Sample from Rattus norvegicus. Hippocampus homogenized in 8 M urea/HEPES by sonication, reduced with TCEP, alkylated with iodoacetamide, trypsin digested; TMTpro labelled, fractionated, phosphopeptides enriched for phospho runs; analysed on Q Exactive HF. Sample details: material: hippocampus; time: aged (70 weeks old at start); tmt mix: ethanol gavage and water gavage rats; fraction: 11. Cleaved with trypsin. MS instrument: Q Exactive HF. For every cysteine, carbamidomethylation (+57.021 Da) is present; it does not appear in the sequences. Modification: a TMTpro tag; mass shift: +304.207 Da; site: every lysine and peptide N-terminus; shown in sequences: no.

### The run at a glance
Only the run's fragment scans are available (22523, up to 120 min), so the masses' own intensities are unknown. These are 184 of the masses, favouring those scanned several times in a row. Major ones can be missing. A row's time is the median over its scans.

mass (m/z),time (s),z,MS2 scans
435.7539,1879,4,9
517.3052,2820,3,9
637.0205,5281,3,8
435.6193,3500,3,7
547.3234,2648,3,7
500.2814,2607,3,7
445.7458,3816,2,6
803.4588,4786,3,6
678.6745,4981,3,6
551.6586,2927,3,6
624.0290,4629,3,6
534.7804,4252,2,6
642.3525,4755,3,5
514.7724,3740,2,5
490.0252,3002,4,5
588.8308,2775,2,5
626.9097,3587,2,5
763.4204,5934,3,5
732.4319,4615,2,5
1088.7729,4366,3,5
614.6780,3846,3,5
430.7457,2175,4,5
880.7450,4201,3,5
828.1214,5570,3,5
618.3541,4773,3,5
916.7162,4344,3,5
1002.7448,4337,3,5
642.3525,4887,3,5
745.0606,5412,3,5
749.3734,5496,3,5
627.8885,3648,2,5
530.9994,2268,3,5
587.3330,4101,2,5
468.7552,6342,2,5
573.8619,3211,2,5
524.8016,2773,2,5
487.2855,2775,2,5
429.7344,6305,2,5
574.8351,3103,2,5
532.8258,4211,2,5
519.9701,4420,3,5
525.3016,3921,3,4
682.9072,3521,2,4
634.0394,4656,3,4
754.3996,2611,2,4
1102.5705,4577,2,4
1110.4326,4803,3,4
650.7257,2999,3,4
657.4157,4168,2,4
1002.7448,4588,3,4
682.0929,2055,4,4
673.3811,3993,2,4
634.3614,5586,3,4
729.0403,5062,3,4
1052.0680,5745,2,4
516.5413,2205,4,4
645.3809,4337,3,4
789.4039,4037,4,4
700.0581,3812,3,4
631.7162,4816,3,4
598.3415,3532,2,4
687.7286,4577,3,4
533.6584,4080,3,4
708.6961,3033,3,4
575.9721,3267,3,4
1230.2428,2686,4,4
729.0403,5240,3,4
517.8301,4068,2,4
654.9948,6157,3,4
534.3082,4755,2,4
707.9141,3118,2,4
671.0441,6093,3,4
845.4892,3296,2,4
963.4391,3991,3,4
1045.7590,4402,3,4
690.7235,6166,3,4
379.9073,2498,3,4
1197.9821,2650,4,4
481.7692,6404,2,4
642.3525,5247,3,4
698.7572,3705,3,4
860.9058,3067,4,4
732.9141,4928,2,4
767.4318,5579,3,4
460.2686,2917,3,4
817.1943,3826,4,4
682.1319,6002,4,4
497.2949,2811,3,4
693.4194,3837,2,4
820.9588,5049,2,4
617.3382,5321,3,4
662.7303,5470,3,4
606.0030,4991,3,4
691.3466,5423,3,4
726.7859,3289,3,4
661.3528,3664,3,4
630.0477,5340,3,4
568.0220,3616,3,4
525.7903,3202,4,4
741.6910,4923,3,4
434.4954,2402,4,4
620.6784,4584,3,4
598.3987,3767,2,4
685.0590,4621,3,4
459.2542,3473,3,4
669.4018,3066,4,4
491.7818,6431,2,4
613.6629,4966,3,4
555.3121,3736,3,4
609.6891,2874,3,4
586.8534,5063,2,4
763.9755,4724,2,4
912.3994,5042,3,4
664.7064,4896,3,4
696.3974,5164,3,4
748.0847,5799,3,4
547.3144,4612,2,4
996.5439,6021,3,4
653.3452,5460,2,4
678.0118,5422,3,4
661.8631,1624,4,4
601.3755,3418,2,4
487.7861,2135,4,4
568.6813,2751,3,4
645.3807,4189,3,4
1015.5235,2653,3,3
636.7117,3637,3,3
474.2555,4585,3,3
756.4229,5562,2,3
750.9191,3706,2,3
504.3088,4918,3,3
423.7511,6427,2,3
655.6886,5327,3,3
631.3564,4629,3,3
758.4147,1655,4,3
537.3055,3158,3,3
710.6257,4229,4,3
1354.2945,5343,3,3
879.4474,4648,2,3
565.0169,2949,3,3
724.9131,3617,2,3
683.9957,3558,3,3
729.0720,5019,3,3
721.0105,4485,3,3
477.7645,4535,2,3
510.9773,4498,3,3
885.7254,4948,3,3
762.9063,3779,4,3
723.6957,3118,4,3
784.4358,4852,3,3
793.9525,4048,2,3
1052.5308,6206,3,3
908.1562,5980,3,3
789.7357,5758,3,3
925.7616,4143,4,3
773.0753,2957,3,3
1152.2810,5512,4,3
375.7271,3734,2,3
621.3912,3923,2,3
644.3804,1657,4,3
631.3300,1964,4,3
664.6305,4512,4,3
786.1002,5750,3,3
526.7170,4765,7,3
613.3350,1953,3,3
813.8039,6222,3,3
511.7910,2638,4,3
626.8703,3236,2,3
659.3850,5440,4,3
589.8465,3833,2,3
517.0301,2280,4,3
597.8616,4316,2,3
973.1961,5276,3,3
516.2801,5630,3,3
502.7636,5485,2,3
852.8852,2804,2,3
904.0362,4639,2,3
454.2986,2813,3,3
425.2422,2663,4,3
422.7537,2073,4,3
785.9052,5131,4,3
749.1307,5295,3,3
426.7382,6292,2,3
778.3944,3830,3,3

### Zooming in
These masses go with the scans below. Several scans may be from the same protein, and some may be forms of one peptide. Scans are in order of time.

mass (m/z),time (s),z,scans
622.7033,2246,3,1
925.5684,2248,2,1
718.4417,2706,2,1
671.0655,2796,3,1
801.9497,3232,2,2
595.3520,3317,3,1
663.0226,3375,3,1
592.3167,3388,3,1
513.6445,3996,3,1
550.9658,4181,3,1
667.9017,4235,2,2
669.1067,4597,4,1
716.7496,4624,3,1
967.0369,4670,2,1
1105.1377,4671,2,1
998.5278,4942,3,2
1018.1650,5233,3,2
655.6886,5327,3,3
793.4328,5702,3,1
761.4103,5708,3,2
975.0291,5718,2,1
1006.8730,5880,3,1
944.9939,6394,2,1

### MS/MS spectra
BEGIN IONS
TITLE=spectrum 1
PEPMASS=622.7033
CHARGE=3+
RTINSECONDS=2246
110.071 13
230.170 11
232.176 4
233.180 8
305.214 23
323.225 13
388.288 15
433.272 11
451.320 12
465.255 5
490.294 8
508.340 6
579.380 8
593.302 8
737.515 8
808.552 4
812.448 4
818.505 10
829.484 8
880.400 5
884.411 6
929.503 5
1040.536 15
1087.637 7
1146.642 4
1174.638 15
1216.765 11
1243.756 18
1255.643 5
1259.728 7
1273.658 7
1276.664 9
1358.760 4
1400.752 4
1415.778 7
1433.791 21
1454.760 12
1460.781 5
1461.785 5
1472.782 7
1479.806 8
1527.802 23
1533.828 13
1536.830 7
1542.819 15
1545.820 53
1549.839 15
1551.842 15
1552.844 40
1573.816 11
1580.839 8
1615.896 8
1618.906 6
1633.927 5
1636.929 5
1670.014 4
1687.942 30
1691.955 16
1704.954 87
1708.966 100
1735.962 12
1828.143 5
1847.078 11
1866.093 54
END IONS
Ion assignments: -
Proposed peptide: no confident match

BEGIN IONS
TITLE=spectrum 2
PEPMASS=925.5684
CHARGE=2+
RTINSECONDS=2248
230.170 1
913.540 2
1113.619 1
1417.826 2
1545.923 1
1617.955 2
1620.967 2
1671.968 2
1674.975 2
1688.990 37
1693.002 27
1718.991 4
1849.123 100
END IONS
Ion assignments:
1113.619  y8
Proposed peptide: KAEAQIAGK with a sodium ion in place of a proton (+21.982 Da) (unlocalised)
Probability: 0.40
Close rivals: another sequence or form, probability 0.60

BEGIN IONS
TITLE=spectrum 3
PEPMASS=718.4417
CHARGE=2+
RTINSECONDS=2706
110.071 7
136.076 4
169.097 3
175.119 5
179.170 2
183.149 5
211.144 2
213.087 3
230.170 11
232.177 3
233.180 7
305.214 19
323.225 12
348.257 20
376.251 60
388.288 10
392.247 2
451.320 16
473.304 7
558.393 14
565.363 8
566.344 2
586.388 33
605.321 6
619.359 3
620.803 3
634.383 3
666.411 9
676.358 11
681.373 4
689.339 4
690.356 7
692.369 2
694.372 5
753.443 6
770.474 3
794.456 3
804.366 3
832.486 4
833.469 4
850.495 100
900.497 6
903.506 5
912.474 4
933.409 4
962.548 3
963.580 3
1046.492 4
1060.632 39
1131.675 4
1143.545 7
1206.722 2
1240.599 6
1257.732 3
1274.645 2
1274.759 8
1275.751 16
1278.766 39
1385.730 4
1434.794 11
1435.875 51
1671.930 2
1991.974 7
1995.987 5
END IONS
Ion assignments:
183.149  int(PI-28)
211.144  int(PI)
305.214  cleaved tag
348.257  a1
376.251  b1
451.320  y1
473.304  b2
558.393  a3
565.363  y2
586.388  b3
666.411  y3
753.443  y4
770.474  b5
832.486  y5-18
833.469  y5-17
850.495  y5
963.580  y6
1060.632  y7
1435.875  p
Proposed peptide: APIPSTNK
Probability: 0.99

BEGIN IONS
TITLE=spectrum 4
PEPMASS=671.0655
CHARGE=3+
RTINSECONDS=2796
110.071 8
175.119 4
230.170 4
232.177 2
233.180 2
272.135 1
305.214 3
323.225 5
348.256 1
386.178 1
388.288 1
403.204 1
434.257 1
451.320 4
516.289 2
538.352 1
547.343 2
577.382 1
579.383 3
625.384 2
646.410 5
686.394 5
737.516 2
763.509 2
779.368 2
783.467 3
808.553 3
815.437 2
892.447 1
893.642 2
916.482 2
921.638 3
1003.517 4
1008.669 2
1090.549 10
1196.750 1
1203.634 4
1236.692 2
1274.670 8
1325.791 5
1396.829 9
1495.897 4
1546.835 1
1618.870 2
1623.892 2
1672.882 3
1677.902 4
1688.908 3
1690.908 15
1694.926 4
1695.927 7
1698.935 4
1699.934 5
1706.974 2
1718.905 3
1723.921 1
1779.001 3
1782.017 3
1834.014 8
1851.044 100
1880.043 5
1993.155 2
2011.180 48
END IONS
Ion assignments:
175.119  y1
272.135  y2-17
305.214  cleaved tag
386.178  y3-17
403.204  y3
516.289  y4
686.394  y6
737.516  b1
808.553  b2
815.437  y7
893.642  a3
916.482  y8
921.638  b3
1003.517  y9
1008.669  b4
1090.549  y10
1196.750  b6
1203.634  y11
1274.670  y12
1325.791  b7
1396.829  b8
1495.897  b9
2011.180  p
Proposed peptide: KAISSTEAVLNNR
Probability: 0.99

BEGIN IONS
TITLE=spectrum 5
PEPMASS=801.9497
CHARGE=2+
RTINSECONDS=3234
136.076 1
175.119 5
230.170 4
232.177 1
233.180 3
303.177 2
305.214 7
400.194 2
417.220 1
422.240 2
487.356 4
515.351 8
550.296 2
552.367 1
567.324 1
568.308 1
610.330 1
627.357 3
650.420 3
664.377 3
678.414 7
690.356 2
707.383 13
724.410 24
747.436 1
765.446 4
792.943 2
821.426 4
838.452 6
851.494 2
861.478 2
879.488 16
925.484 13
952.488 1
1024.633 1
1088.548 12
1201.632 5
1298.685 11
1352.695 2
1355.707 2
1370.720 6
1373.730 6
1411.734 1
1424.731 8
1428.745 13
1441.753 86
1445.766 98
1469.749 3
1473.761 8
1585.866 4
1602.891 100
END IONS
Ion assignments:
136.076  imm(Y)
175.119  y1
303.177  y3
305.214  cleaved tag
400.194  y4-17
417.220  y4
422.240  int(NPPL)
487.356  a2
515.351  b2
550.296  int(PPLNGA)
610.330  y6-17
627.357  y6
650.420  a3
678.414  b3
707.383  y7-17
724.410  y7
747.436  b4-18
765.446  b4
792.943  p-18(2+)
821.426  y8-17
838.452  y8
851.494  a5
861.478  b5-18
879.488  b5
925.484  y9
1088.548  y10
1201.632  y11
1602.891  p
Proposed peptide: PLYSNPPLNGAR
Probability: 0.99

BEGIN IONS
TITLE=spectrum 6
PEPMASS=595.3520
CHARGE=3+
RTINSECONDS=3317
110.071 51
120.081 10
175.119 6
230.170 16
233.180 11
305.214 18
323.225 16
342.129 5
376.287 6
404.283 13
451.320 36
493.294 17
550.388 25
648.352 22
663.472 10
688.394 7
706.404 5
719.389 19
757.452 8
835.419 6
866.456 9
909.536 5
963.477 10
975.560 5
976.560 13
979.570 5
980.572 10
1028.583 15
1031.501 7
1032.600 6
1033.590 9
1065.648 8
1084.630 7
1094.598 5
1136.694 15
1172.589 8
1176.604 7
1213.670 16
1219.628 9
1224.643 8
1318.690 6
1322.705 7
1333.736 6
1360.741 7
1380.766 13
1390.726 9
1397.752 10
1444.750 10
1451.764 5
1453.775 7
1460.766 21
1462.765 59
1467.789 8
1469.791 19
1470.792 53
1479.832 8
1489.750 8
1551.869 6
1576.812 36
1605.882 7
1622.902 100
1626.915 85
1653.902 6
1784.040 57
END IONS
Ion assignments: -
Proposed peptide: not identified

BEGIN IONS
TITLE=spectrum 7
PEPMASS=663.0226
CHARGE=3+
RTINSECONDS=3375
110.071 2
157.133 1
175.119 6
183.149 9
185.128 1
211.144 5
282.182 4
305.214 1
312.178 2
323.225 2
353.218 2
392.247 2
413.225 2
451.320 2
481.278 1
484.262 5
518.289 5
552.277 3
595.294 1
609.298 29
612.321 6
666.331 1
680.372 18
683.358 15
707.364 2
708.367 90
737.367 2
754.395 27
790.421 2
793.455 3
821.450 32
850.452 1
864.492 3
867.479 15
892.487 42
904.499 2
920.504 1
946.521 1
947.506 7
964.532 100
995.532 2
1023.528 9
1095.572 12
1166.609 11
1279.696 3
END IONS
Ion assignments:
110.071  imm(H)
157.133  int(IA-28)
175.119  y1
183.149  int(PL-28)
185.128  int(IA)
211.144  int(PL)
282.182  int(PLA)
305.214  cleaved tag
312.178  y2
353.218  int(PLAA)
392.247  b1
413.225  y3
481.278  int(PLAAQ)
484.262  y4
552.277  b2
595.294  y5-17
609.298  b3
612.321  y5
666.331  y6-17
680.372  a4
683.358  y6
708.367  b4
737.367  y7-17
754.395  y7
793.455  a5
821.450  b5
850.452  y8-17
864.492  a6
867.479  y8
892.487  b6
946.521  y9-18
947.506  y9-17
964.532  y9
995.532  a7
1023.528  b7
1095.572  y10
1166.609  y11
1279.696  y12
Proposed peptide: SCGVIAMPLAAQATHR
Probability: 0.99

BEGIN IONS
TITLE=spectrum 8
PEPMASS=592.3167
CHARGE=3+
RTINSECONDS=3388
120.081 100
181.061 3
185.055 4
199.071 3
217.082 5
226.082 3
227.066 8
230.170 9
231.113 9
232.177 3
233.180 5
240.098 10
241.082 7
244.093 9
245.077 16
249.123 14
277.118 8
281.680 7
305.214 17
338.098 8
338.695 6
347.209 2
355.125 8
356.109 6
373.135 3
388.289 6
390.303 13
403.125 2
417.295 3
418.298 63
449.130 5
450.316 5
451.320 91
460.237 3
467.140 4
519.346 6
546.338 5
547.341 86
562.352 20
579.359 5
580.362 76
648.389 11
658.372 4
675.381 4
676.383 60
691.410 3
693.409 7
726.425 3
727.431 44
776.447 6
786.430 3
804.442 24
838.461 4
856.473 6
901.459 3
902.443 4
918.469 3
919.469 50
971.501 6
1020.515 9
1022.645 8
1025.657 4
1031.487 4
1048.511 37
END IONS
Ion assignments:
120.081  imm(F)
217.082  int(DE-28)
227.066  int(DE-18)
244.093  int(QD)
245.077  int(DE)
249.123  int(EF-28)
277.118  int(EF)
281.680  y2-18(2+)
305.214  cleaved tag
355.125  int(EQD-18)
373.135  int(EQD)
390.303  a1
418.298  b1
451.320  y1
519.346  a2
547.341  b2
562.352  y2-18
580.362  y2
648.389  a3
658.372  b3-18
676.383  b3
727.431  y3
776.447  a4
786.430  b4-18
804.442  b4
838.461  y4-18
856.473  y4
901.459  b5-18
902.443  b5-17
919.469  b5
971.501  y5
1020.515  a6
1031.487  b6-17
1048.511  b6
Proposed peptide: LEEQDEFEK
Probability: 0.99

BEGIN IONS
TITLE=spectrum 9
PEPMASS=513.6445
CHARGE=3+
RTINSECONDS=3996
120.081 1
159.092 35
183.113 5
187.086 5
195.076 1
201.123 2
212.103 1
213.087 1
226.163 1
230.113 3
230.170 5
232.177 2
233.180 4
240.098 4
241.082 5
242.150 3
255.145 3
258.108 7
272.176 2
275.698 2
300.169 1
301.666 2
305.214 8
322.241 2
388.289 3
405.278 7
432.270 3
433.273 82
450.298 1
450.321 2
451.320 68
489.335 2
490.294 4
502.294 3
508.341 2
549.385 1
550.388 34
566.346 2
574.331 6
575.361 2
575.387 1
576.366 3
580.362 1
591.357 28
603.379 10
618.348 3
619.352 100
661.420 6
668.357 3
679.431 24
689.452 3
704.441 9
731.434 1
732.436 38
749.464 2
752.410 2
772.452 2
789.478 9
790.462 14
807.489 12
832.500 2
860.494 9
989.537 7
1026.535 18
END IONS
Ion assignments:
159.092  imm(W)
226.163  y1(2+)
230.113  int(QE-28)
240.098  int(QE-18)
242.150  int(LQ)
258.108  int(QE)
272.176  int(WL-28)
275.698  y2(2+)
300.169  int(WL)
305.214  cleaved tag
405.278  a1
433.273  b1
451.320  y1
550.388  y2
591.357  a2
619.352  b2
661.420  y3-18
679.431  y3
704.441  a3
732.436  b3
789.478  y4-18
790.462  y4-17
807.489  y4
832.500  a4
860.494  b4
989.537  b5
Proposed peptide: QWLQEVK
Probability: 0.99

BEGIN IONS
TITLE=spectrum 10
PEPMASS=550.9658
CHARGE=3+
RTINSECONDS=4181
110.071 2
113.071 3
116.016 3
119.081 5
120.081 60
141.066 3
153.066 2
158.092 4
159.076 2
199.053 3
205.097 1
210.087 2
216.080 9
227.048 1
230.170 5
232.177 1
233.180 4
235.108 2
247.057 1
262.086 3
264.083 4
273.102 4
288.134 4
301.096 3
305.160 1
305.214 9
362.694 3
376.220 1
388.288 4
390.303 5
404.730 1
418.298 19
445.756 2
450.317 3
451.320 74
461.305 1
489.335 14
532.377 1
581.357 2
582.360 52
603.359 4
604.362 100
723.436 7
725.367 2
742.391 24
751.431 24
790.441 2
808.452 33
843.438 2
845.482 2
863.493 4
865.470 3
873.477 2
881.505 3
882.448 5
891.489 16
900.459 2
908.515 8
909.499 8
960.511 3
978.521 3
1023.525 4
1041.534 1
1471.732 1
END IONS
Ion assignments:
120.081  imm(F)
141.066  int(GT-18)
159.076  int(GT)
205.097  int(FG)
262.086  int(TC)
305.214  cleaved tag
390.303  a1
418.298  b1
451.320  y1
489.335  b2
582.360  y2
604.362  b3
723.436  a4
725.367  y3-17
742.391  y3
751.431  b4
790.441  b5-18
808.452  b5
843.438  y4
881.505  a6
882.448  y5-18
891.489  b6-18
900.459  y5
909.499  b6
Proposed peptide: LADFGTCMK
Probability: 0.99

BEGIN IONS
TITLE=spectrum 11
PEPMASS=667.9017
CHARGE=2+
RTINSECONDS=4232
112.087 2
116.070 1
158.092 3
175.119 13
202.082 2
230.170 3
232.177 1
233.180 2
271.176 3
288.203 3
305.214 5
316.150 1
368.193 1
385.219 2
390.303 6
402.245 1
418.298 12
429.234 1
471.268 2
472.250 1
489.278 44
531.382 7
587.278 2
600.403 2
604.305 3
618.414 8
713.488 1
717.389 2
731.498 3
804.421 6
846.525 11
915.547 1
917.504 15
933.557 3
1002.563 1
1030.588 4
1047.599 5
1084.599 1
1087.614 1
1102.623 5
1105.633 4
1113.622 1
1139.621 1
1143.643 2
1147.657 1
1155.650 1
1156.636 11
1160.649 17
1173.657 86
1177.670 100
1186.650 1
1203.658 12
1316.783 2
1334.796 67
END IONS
Ion assignments:
112.087  imm(R-17)
158.092  y1-17
175.119  y1
271.176  y2-17
288.203  y2
305.214  cleaved tag
316.150  int(SID)
385.219  y3-17
390.303  a1
402.245  y3
418.298  b1
429.234  int(LSID)
471.268  y4-18
472.250  y4-17
489.278  y4
531.382  b2
587.278  y5-17
600.403  b3-18
604.305  y5
618.414  b3
713.488  b4-18
717.389  y6
731.498  b4
804.421  y7
846.525  b5
915.547  b6-18
917.504  y8
933.557  b6
1047.599  b7
1334.796  p
Proposed peptide: ILSIDSNLR
Probability: 0.99

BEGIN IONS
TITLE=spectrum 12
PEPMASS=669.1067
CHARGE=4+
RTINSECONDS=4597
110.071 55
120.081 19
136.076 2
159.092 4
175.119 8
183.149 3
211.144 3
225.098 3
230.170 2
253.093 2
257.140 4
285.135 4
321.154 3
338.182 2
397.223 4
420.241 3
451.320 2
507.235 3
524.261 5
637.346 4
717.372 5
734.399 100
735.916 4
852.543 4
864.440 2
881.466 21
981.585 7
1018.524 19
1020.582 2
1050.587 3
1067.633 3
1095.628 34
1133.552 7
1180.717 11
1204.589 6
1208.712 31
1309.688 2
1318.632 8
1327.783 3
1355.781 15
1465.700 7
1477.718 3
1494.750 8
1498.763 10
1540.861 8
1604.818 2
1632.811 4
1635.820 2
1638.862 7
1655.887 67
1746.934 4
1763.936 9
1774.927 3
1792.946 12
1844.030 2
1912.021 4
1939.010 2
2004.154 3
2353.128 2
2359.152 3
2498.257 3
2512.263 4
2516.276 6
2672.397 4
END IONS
Ion assignments:
110.071  imm(H)
120.081  imm(F)
136.076  imm(Y)
159.092  imm(W)
175.119  y1
183.149  int(PL-28)
211.144  int(PL)
225.098  int(DH-28)
253.093  int(DH)
257.140  int(HF-28)
285.135  int(HF)
321.154  y2-17
338.182  y2
397.223  int(PLW)
420.241  b1
507.235  y3-17
524.261  y3
637.346  y4
717.372  y5-17
734.399  y5
852.543  b2
864.440  y6-17
881.466  y6
981.585  b3
1018.524  y7
1067.633  a4
1095.628  b4
1133.552  y8
1180.717  a5
1204.589  y9
1208.712  b5
1318.632  y10
1327.783  a6
1355.781  b6
1465.700  y11
1540.861  b8
1638.862  b9-17
1655.887  b9
1774.927  b10-18
1792.946  b10
Proposed peptide: DKENIFNADHFPLWYR
Probability: 0.99

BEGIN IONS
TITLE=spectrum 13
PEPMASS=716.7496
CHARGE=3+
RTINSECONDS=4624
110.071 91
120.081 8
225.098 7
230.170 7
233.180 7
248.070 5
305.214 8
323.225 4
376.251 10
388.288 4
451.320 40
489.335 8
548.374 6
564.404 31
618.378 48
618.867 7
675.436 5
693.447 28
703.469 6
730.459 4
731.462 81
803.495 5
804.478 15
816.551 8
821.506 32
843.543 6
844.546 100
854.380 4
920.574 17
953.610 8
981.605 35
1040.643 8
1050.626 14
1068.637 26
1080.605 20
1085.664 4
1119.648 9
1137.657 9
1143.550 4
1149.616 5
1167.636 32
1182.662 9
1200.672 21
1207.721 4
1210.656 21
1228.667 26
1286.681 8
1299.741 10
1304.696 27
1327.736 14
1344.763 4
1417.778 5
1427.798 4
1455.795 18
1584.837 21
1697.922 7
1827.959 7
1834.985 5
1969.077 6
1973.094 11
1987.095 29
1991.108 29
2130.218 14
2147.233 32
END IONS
Ion assignments:
110.071  imm(H)
225.098  int(HS)
248.070  int(SC)
305.214  cleaved tag
376.251  b1
451.320  y1
489.335  b2
564.404  y2
618.378  b3
675.436  y3-18
693.447  y3
703.469  a4
731.462  b4
803.495  y4-18
804.478  y4-17
816.551  a5
821.506  y4
844.546  b5
920.574  y5
953.610  a6
981.605  b6
1040.643  a7
1050.626  b7-18
1068.637  b7
1080.605  y6
1149.616  y7-18
1167.636  y7
1200.672  a8
1210.656  b8-18
1228.667  b8
1286.681  y8-18
1299.741  a9
1304.696  y8
1327.736  b9
1417.778  y9
1427.798  a10
1455.795  b10
1584.837  b11
1697.922  b12
Proposed peptide: ALELLHSCVQELK
Probability: 0.99

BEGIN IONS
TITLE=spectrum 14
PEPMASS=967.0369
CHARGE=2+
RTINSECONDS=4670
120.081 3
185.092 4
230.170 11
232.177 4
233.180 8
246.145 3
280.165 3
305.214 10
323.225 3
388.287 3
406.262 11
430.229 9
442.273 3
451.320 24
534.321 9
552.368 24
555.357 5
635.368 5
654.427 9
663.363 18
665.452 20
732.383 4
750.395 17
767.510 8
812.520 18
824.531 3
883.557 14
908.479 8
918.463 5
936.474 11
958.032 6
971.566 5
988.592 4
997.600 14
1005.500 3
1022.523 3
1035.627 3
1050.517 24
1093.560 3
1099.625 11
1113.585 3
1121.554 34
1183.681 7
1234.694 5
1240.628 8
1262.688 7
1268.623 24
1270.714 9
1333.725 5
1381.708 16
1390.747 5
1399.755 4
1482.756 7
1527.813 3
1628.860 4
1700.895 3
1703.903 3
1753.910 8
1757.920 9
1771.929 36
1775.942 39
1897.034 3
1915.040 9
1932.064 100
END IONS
Ion assignments:
120.081  imm(F)
305.214  cleaved tag
406.262  b1
451.320  y1
534.321  b2
552.368  y2
635.368  a3
663.363  b3
665.452  y3
732.383  b4-18
750.395  b4
812.520  y4
883.557  y5
908.479  a5
918.463  b5-18
936.474  b5
958.032  p-18(2+)
997.600  y6
1022.523  a6
1050.517  b6
1093.560  a7
1121.554  b7
1183.681  y7
1240.628  a8
1268.623  b8
1270.714  y8
1381.708  b9
1399.755  y9
1482.756  b10
1527.813  y10
Proposed peptide: TQESWNAFLTK
Probability: 0.99

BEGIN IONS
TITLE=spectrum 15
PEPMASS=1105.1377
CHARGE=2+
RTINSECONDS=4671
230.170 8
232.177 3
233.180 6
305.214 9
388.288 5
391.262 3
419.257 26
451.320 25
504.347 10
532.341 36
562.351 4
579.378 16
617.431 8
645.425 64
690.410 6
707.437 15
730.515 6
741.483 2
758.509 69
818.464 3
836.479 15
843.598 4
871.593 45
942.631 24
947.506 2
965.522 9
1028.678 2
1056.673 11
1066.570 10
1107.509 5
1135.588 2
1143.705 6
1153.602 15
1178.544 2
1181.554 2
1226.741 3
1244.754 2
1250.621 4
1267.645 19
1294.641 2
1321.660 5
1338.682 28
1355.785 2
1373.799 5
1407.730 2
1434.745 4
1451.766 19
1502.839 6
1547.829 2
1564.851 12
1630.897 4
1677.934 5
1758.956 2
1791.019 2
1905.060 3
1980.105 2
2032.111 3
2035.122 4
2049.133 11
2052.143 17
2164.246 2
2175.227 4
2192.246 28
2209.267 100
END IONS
Ion assignments:
305.214  cleaved tag
391.262  a1
419.257  b1
451.320  y1
504.347  a2
532.341  b2
562.351  y2-17
579.378  y2
617.431  a3
645.425  b3
690.410  y3-17
707.437  y3
730.515  a4
741.483  b4-17
758.509  b4
818.464  y4-18
836.479  y4
843.598  a5
871.593  b5
942.631  b6
947.506  y5-18
965.522  y5
1028.678  a7
1056.673  b7
1066.570  y6
1135.588  y7-18
1143.705  b8
1153.602  y7
1226.741  b9-18
1244.754  b9
1250.621  y8-17
1267.645  y8
1321.660  y9-17
1338.682  y9
1355.785  b10-18
1373.799  b10
1434.745  y10-17
1451.766  y10
1502.839  b11
1547.829  y11-17
1564.851  y11
1630.897  b12
1677.934  y12
1758.956  b13
1791.019  y13
2209.267  p
Proposed peptide: NLLLLANSTEEQQK
Probability: 0.99

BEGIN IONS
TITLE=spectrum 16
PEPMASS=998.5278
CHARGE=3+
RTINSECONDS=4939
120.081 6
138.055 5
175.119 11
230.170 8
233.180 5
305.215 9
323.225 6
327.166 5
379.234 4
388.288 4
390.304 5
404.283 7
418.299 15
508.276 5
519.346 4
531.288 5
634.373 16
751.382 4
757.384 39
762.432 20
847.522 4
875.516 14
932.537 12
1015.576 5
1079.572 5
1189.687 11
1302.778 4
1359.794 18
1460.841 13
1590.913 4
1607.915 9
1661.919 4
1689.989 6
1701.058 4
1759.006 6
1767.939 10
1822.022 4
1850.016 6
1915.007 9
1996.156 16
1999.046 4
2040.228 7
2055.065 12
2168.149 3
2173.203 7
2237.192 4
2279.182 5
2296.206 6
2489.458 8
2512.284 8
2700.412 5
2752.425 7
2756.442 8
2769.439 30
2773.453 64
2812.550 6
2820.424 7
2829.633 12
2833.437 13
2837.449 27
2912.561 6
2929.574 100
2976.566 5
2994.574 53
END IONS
Ion assignments:
120.081  imm(F)
175.119  y1
305.215  cleaved tag
390.304  a1
418.299  b1
519.346  b2
531.288  y4
634.373  b3
757.384  y6
762.432  b4
847.522  a5
875.516  b5
932.537  b6
1015.576  b7-64
1079.572  b7
1189.687  y7
1302.778  y8
1359.794  y9
1460.841  y10
1607.915  y11
1767.939  y12
1915.007  y13
2055.065  y15-64
2168.149  y16-64
2173.203  b14-64
2237.192  b14
2296.206  y17-64
2512.284  y19-64
Proposed peptide: ITDQIGM[+15.9949]FCFTGLKPEQVER
Probability: 0.99

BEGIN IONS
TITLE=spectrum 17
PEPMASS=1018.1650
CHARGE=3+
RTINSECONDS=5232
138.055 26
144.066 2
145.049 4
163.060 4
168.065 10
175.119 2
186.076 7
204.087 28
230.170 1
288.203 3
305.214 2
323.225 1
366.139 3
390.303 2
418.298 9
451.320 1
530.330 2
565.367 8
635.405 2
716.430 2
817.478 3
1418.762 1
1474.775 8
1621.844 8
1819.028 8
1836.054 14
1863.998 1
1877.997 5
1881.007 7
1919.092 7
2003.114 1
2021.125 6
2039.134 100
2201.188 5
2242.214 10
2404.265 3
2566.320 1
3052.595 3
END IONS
Ion assignments:
138.055  ox HexNAc fragment
144.066  ox HexNAc fragment
168.065  ox HexNAc-2H2O
175.119  y1
186.076  ox HexNAc-H2O
204.087  ox HexNAc
288.203  y2
305.214  cleaved tag
366.139  ox HexHexNAc
390.303  a1
418.298  b1
530.330  y4
565.367  b2
716.430  y6
817.478  y7
1418.762  y13
1836.054  Y0
2039.134  Y1
2242.214  Y2
2404.265  Y3
2566.320  Y4
Proposed peptide: IFPSGN[+1216.4229]VTSVLELR
Probability: 0.90

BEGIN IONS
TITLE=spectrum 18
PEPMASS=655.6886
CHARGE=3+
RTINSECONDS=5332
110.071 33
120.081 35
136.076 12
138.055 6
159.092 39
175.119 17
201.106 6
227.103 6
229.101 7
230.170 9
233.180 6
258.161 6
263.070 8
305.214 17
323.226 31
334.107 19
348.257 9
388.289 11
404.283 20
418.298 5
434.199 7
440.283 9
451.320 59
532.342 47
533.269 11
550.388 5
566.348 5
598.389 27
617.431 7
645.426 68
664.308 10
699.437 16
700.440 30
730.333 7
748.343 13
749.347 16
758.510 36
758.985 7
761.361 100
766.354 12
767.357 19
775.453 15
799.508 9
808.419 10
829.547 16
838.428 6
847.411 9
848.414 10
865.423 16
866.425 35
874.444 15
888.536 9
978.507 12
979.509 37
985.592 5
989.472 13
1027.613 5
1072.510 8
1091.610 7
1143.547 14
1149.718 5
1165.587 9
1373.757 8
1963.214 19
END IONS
Ion assignments:
175.119  y1
305.214  cleaved tag
334.107  int(AM[+15.9949]D)
404.283  b1
434.199  y4
532.342  b2
533.269  y5
617.431  a3
645.426  b3
664.308  y6
758.510  b4
761.361  y7
829.547  b5
874.444  y8
989.472  y9
1027.613  b7-64
1072.510  y10-64
1091.610  b7
1143.547  y11-64
Proposed peptide: VQLIAM[+15.9949]DLPMVSGDR
Probability: 0.99

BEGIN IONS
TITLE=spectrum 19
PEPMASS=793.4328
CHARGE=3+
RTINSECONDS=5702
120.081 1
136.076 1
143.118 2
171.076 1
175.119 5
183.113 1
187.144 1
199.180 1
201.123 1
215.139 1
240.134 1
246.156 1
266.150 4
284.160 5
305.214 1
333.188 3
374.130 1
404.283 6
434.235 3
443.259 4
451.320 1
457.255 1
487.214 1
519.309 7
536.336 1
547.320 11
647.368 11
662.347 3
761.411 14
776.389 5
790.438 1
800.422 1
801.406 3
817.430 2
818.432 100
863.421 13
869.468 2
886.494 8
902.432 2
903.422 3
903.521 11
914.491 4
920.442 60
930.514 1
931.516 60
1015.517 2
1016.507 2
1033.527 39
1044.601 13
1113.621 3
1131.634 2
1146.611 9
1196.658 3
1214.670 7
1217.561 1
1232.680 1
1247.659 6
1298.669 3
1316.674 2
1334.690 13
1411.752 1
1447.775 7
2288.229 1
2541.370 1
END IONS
Ion assignments:
175.119  y1
183.113  int(IS-18)
187.144  int(TL-28)
201.123  int(IS)
215.139  int(TL)
246.156  y2
305.214  cleaved tag
333.188  y3
374.130  int(GSND)
404.283  b1
434.235  y4
519.309  b2
547.320  y5
647.368  b3
662.347  y6
761.411  b4
776.389  y7
790.438  a5
800.422  b5-18
801.406  b5-17
818.432  b5
863.421  y8
902.432  y9-18
903.422  y9-17
903.521  a6
914.491  b6-17
920.442  y9
931.516  b6
1015.517  y10-18
1016.507  y10-17
1033.527  y10
1044.601  b7
1113.621  b8-18
1131.634  b8
1146.611  y11
1214.670  b9-18
1232.680  b9
1247.659  y12
1316.674  y13-18
1334.690  y13
1447.775  y14
Proposed peptide: VDQNGIISTLLGSNDLTSAR
Probability: 0.99

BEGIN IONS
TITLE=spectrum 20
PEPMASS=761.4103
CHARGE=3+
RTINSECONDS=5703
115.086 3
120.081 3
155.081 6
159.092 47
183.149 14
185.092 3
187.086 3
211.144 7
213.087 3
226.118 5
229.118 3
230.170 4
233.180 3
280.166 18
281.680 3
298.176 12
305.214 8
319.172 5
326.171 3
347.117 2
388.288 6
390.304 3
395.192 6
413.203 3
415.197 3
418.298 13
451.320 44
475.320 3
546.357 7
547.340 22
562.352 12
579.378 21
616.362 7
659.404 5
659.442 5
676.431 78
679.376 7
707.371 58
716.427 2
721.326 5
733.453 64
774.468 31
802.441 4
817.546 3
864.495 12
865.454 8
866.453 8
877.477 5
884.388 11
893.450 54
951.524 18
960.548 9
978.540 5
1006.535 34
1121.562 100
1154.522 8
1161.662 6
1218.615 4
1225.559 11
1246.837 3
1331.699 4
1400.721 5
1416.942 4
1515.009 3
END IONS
Ion assignments:
155.081  int(GP)
159.092  imm(W)
183.149  int(PL-28)
185.092  int(DP-28)
211.144  int(PL)
213.087  int(DP)
226.118  int(PQ)
229.118  int(ID)
280.166  int(PLS-18)
281.680  y2-17(2+)
298.176  int(PLS)
305.214  cleaved tag
326.171  int(IDP)
347.117  int(CW)
390.304  a1
413.203  int(DPLS)
415.197  int(WID)
418.298  b1
451.320  y1
547.340  b2
562.352  y2-17
579.378  y2
659.404  y3-17
676.431  y3
679.376  a3
707.371  b3
716.427  y4-17
733.453  y4
864.495  y5
865.454  a4
866.453  a4+i
893.450  b4
951.524  y6
978.540  a5
1006.535  b5
1121.562  b6
1161.662  y8
1218.615  b7
1331.699  b8
1400.721  b9-18
Proposed peptide: LECWIDPLSMGPQK
Probability: 0.99
Likely also present: GIAIDWVAGNVYWTDSGR (3+, m/z 762.06): y3 319.172, b2 475.320, b3 546.357, b4 659.442, y6 721.326, b5 774.468, y7 884.388, b6 960.548, y10 1154.522, y11 1225.559

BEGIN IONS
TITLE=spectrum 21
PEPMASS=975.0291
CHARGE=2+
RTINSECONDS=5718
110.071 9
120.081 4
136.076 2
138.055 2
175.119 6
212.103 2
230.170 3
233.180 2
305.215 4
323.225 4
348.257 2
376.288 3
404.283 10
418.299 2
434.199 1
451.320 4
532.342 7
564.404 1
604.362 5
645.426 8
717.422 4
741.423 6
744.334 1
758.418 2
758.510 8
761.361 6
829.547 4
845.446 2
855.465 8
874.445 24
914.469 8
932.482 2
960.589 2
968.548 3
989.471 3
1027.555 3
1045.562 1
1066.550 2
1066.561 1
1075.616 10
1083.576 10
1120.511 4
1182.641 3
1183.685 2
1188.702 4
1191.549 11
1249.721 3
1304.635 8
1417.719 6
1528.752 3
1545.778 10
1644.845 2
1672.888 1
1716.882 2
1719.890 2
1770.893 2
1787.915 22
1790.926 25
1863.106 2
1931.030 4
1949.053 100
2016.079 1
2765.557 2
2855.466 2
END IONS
Relative to scan 18, the neutral mass is about 16.00 Da lighter. Recurring here: that scan's b3, b4, b5, y1, y4, y7, y8 and y9. Shifted by that mass: that scan's b7 to 1075.616.
Ion assignments:
175.119  y1
305.215  cleaved tag
376.288  a1
404.283  b1
434.199  y4
532.342  b2
645.426  b3
744.334  y7-17
758.510  b4
761.361  y7
829.547  b5
874.445  y8
960.589  b6
989.471  y9
1075.616  b7
1120.511  y10
1188.702  b8
1191.549  y11
1304.635  y12
1417.719  y13
1528.752  y14-17
1545.778  y14
1949.053  p
Proposed peptide: VQLIAMDLPMVSGDR
Probability: 0.99

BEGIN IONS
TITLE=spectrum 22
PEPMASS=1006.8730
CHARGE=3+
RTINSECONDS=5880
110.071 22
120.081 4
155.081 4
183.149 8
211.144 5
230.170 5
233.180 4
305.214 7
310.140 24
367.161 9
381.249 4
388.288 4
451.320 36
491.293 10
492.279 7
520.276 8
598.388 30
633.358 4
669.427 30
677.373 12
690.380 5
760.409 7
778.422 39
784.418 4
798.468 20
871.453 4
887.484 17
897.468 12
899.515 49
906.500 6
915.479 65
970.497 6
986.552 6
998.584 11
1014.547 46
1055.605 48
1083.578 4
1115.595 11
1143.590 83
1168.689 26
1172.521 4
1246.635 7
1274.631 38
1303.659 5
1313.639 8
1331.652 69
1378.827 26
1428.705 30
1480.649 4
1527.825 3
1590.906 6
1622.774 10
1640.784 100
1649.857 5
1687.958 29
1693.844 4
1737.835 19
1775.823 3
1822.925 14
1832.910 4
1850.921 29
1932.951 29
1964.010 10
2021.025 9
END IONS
Ion assignments:
110.071  imm(H)
120.081  imm(F)
155.081  int(GP)
183.149  int(PI-28)
211.144  int(PI)
305.214  cleaved tag
310.140  int(PPD)
367.161  int(GPPD)
381.249  int(PILG)
451.320  y1
491.293  b1
520.276  int(PPDPI)
598.388  y2
633.358  int(PPDPIL)
669.427  y3
677.373  b2
760.409  b3-18
778.422  b3
798.468  y4
887.484  a4
897.468  b4-18
899.515  y5
915.479  b4
986.552  a5
998.584  y6
1014.547  b5
1055.605  y7
1115.595  a6
1143.590  b6
1168.689  y8
1246.635  a7
1274.631  b7
1303.659  a8
1313.639  b8-18
1331.652  b8
1378.827  y10
1428.705  b9
1590.906  y12
1622.774  b11-18
1640.784  b11
1687.958  y13
1737.835  b12
1822.925  a13
1832.910  b13-18
1850.921  b13
1964.010  b14
2021.025  b15
Proposed peptide: WWTHVEMGPPDPILGVTEAFK
Probability: 0.99

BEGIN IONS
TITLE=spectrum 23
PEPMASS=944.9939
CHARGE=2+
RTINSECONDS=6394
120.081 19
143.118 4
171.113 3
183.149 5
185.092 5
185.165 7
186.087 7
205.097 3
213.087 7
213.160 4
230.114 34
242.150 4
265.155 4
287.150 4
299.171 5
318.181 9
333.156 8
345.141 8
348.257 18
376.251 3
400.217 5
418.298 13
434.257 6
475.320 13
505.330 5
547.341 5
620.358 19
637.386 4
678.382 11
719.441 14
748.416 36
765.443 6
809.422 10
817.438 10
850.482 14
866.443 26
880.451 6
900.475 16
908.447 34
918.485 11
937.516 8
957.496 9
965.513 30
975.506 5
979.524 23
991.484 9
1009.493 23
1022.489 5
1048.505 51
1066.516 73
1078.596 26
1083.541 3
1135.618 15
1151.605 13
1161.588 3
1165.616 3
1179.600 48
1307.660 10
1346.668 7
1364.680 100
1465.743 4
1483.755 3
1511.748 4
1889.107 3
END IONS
Ion assignments:
120.081  imm(F)
143.118  int(GL-28)
171.113  int(GL)
185.165  int(LV-28)
186.087  int(QG)
205.097  int(GF)
213.160  int(LV)
242.150  int(LQ)
265.155  y2
299.171  int(GLQ)
318.181  int(GFL)
333.156  int(QGF)
400.217  int(TGLQ)
418.298  b1
505.330  b2
620.358  b3
748.416  b4
880.451  a5
908.447  b5
991.484  b6-18
1009.493  b6
1048.505  b7-18
1066.516  b7
1151.605  a8
1161.588  b8-18
1179.600  b8
1307.660  b9
1346.668  b10-18
1364.680  b10
1483.755  a11
1511.748  b11
Proposed peptide: LSDQCTGLQGFLVF
Probability: 0.99

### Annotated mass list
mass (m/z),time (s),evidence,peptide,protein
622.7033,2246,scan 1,unlabelled,-
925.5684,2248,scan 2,"KAEAQIAGK plus a sodium ion in place of a proton (+21.982 Da), site not determined (only a guess)","Got2, if the peptide is right"
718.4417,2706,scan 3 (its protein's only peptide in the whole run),APIPSTNK,Manbal (rests on one peptide)
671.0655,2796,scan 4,KAISSTEAVLNNR,Rbm26
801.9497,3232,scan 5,PLYSNPPLNGAR,Got2
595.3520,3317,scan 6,unlabelled,-
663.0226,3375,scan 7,SCGVIAMPLAAQATHR,Trappc10
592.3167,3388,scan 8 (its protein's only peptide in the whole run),LEEQDEFEK,Sacm1l (rests on one peptide)
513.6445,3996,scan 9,QWLQEVK,Got2
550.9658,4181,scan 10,LADFGTCMK,Rock2 (or a close relative)
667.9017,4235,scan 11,ILSIDSNLR,Epm2aip1
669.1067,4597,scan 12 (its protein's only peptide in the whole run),DKENIFNADHFPLWYR,Cacna2d3 (rests on one peptide)
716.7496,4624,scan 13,ALELLHSCVQELK,Trappc10
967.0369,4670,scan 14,TQESWNAFLTK,Trappc10
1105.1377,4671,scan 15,NLLLLANSTEEQQK,Rock2
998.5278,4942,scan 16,ITDQIGM[+15.9949]FCFTGLKPEQVER,Got2
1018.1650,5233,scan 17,IFPSGN[+1216.4229]VTSVLELR,Tenm3
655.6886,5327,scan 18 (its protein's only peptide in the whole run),VQLIAM[+15.9949]DLPMVSGDR,Scn2a (or a close relative) (rests on one peptide)
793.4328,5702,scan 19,VDQNGIISTLLGSNDLTSAR,Tenm3
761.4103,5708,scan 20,LECWIDPLSMGPQK,Rptor
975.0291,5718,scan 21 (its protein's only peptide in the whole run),VQLIAMDLPMVSGDR,Scn2a (or a close relative) (rests on one peptide)
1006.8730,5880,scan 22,WWTHVEMGPPDPILGVTEAFK,Got2
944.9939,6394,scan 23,LSDQCTGLQGFLVF,Tuba4a

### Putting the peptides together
- Scans 5, 9, 16 and 22: 4 peptides of Aspartate aminotransferase, mitochondrial (Got2, P00507). These scans cover residues 32-52, 314-325, 339-345 and 374-393 of its 430 residues. Scan 2 may belong here too.
- Scans 7, 13 and 14: 3 peptides of Trafficking protein particle complex subunit 10 (Trappc10, F1MAQ4). These scans cover residues 175-185, 331-343 and 1129-1144 of its 1259 residues.
- Scans 10 and 15: 2 peptides of Rho-associated protein kinase 2 (Rock2, Q62868). These scans cover residues 230-238 and 1326-1339 of its 1388 residues. 1 of the peptides could also come from a close relative.
- Scans 17 and 19: 2 peptides of Teneurin transmembrane protein 3 (Tenm3, A0ABK0M886). These scans cover residues 1211-1224 and 1329-1348 of its 2720 residues.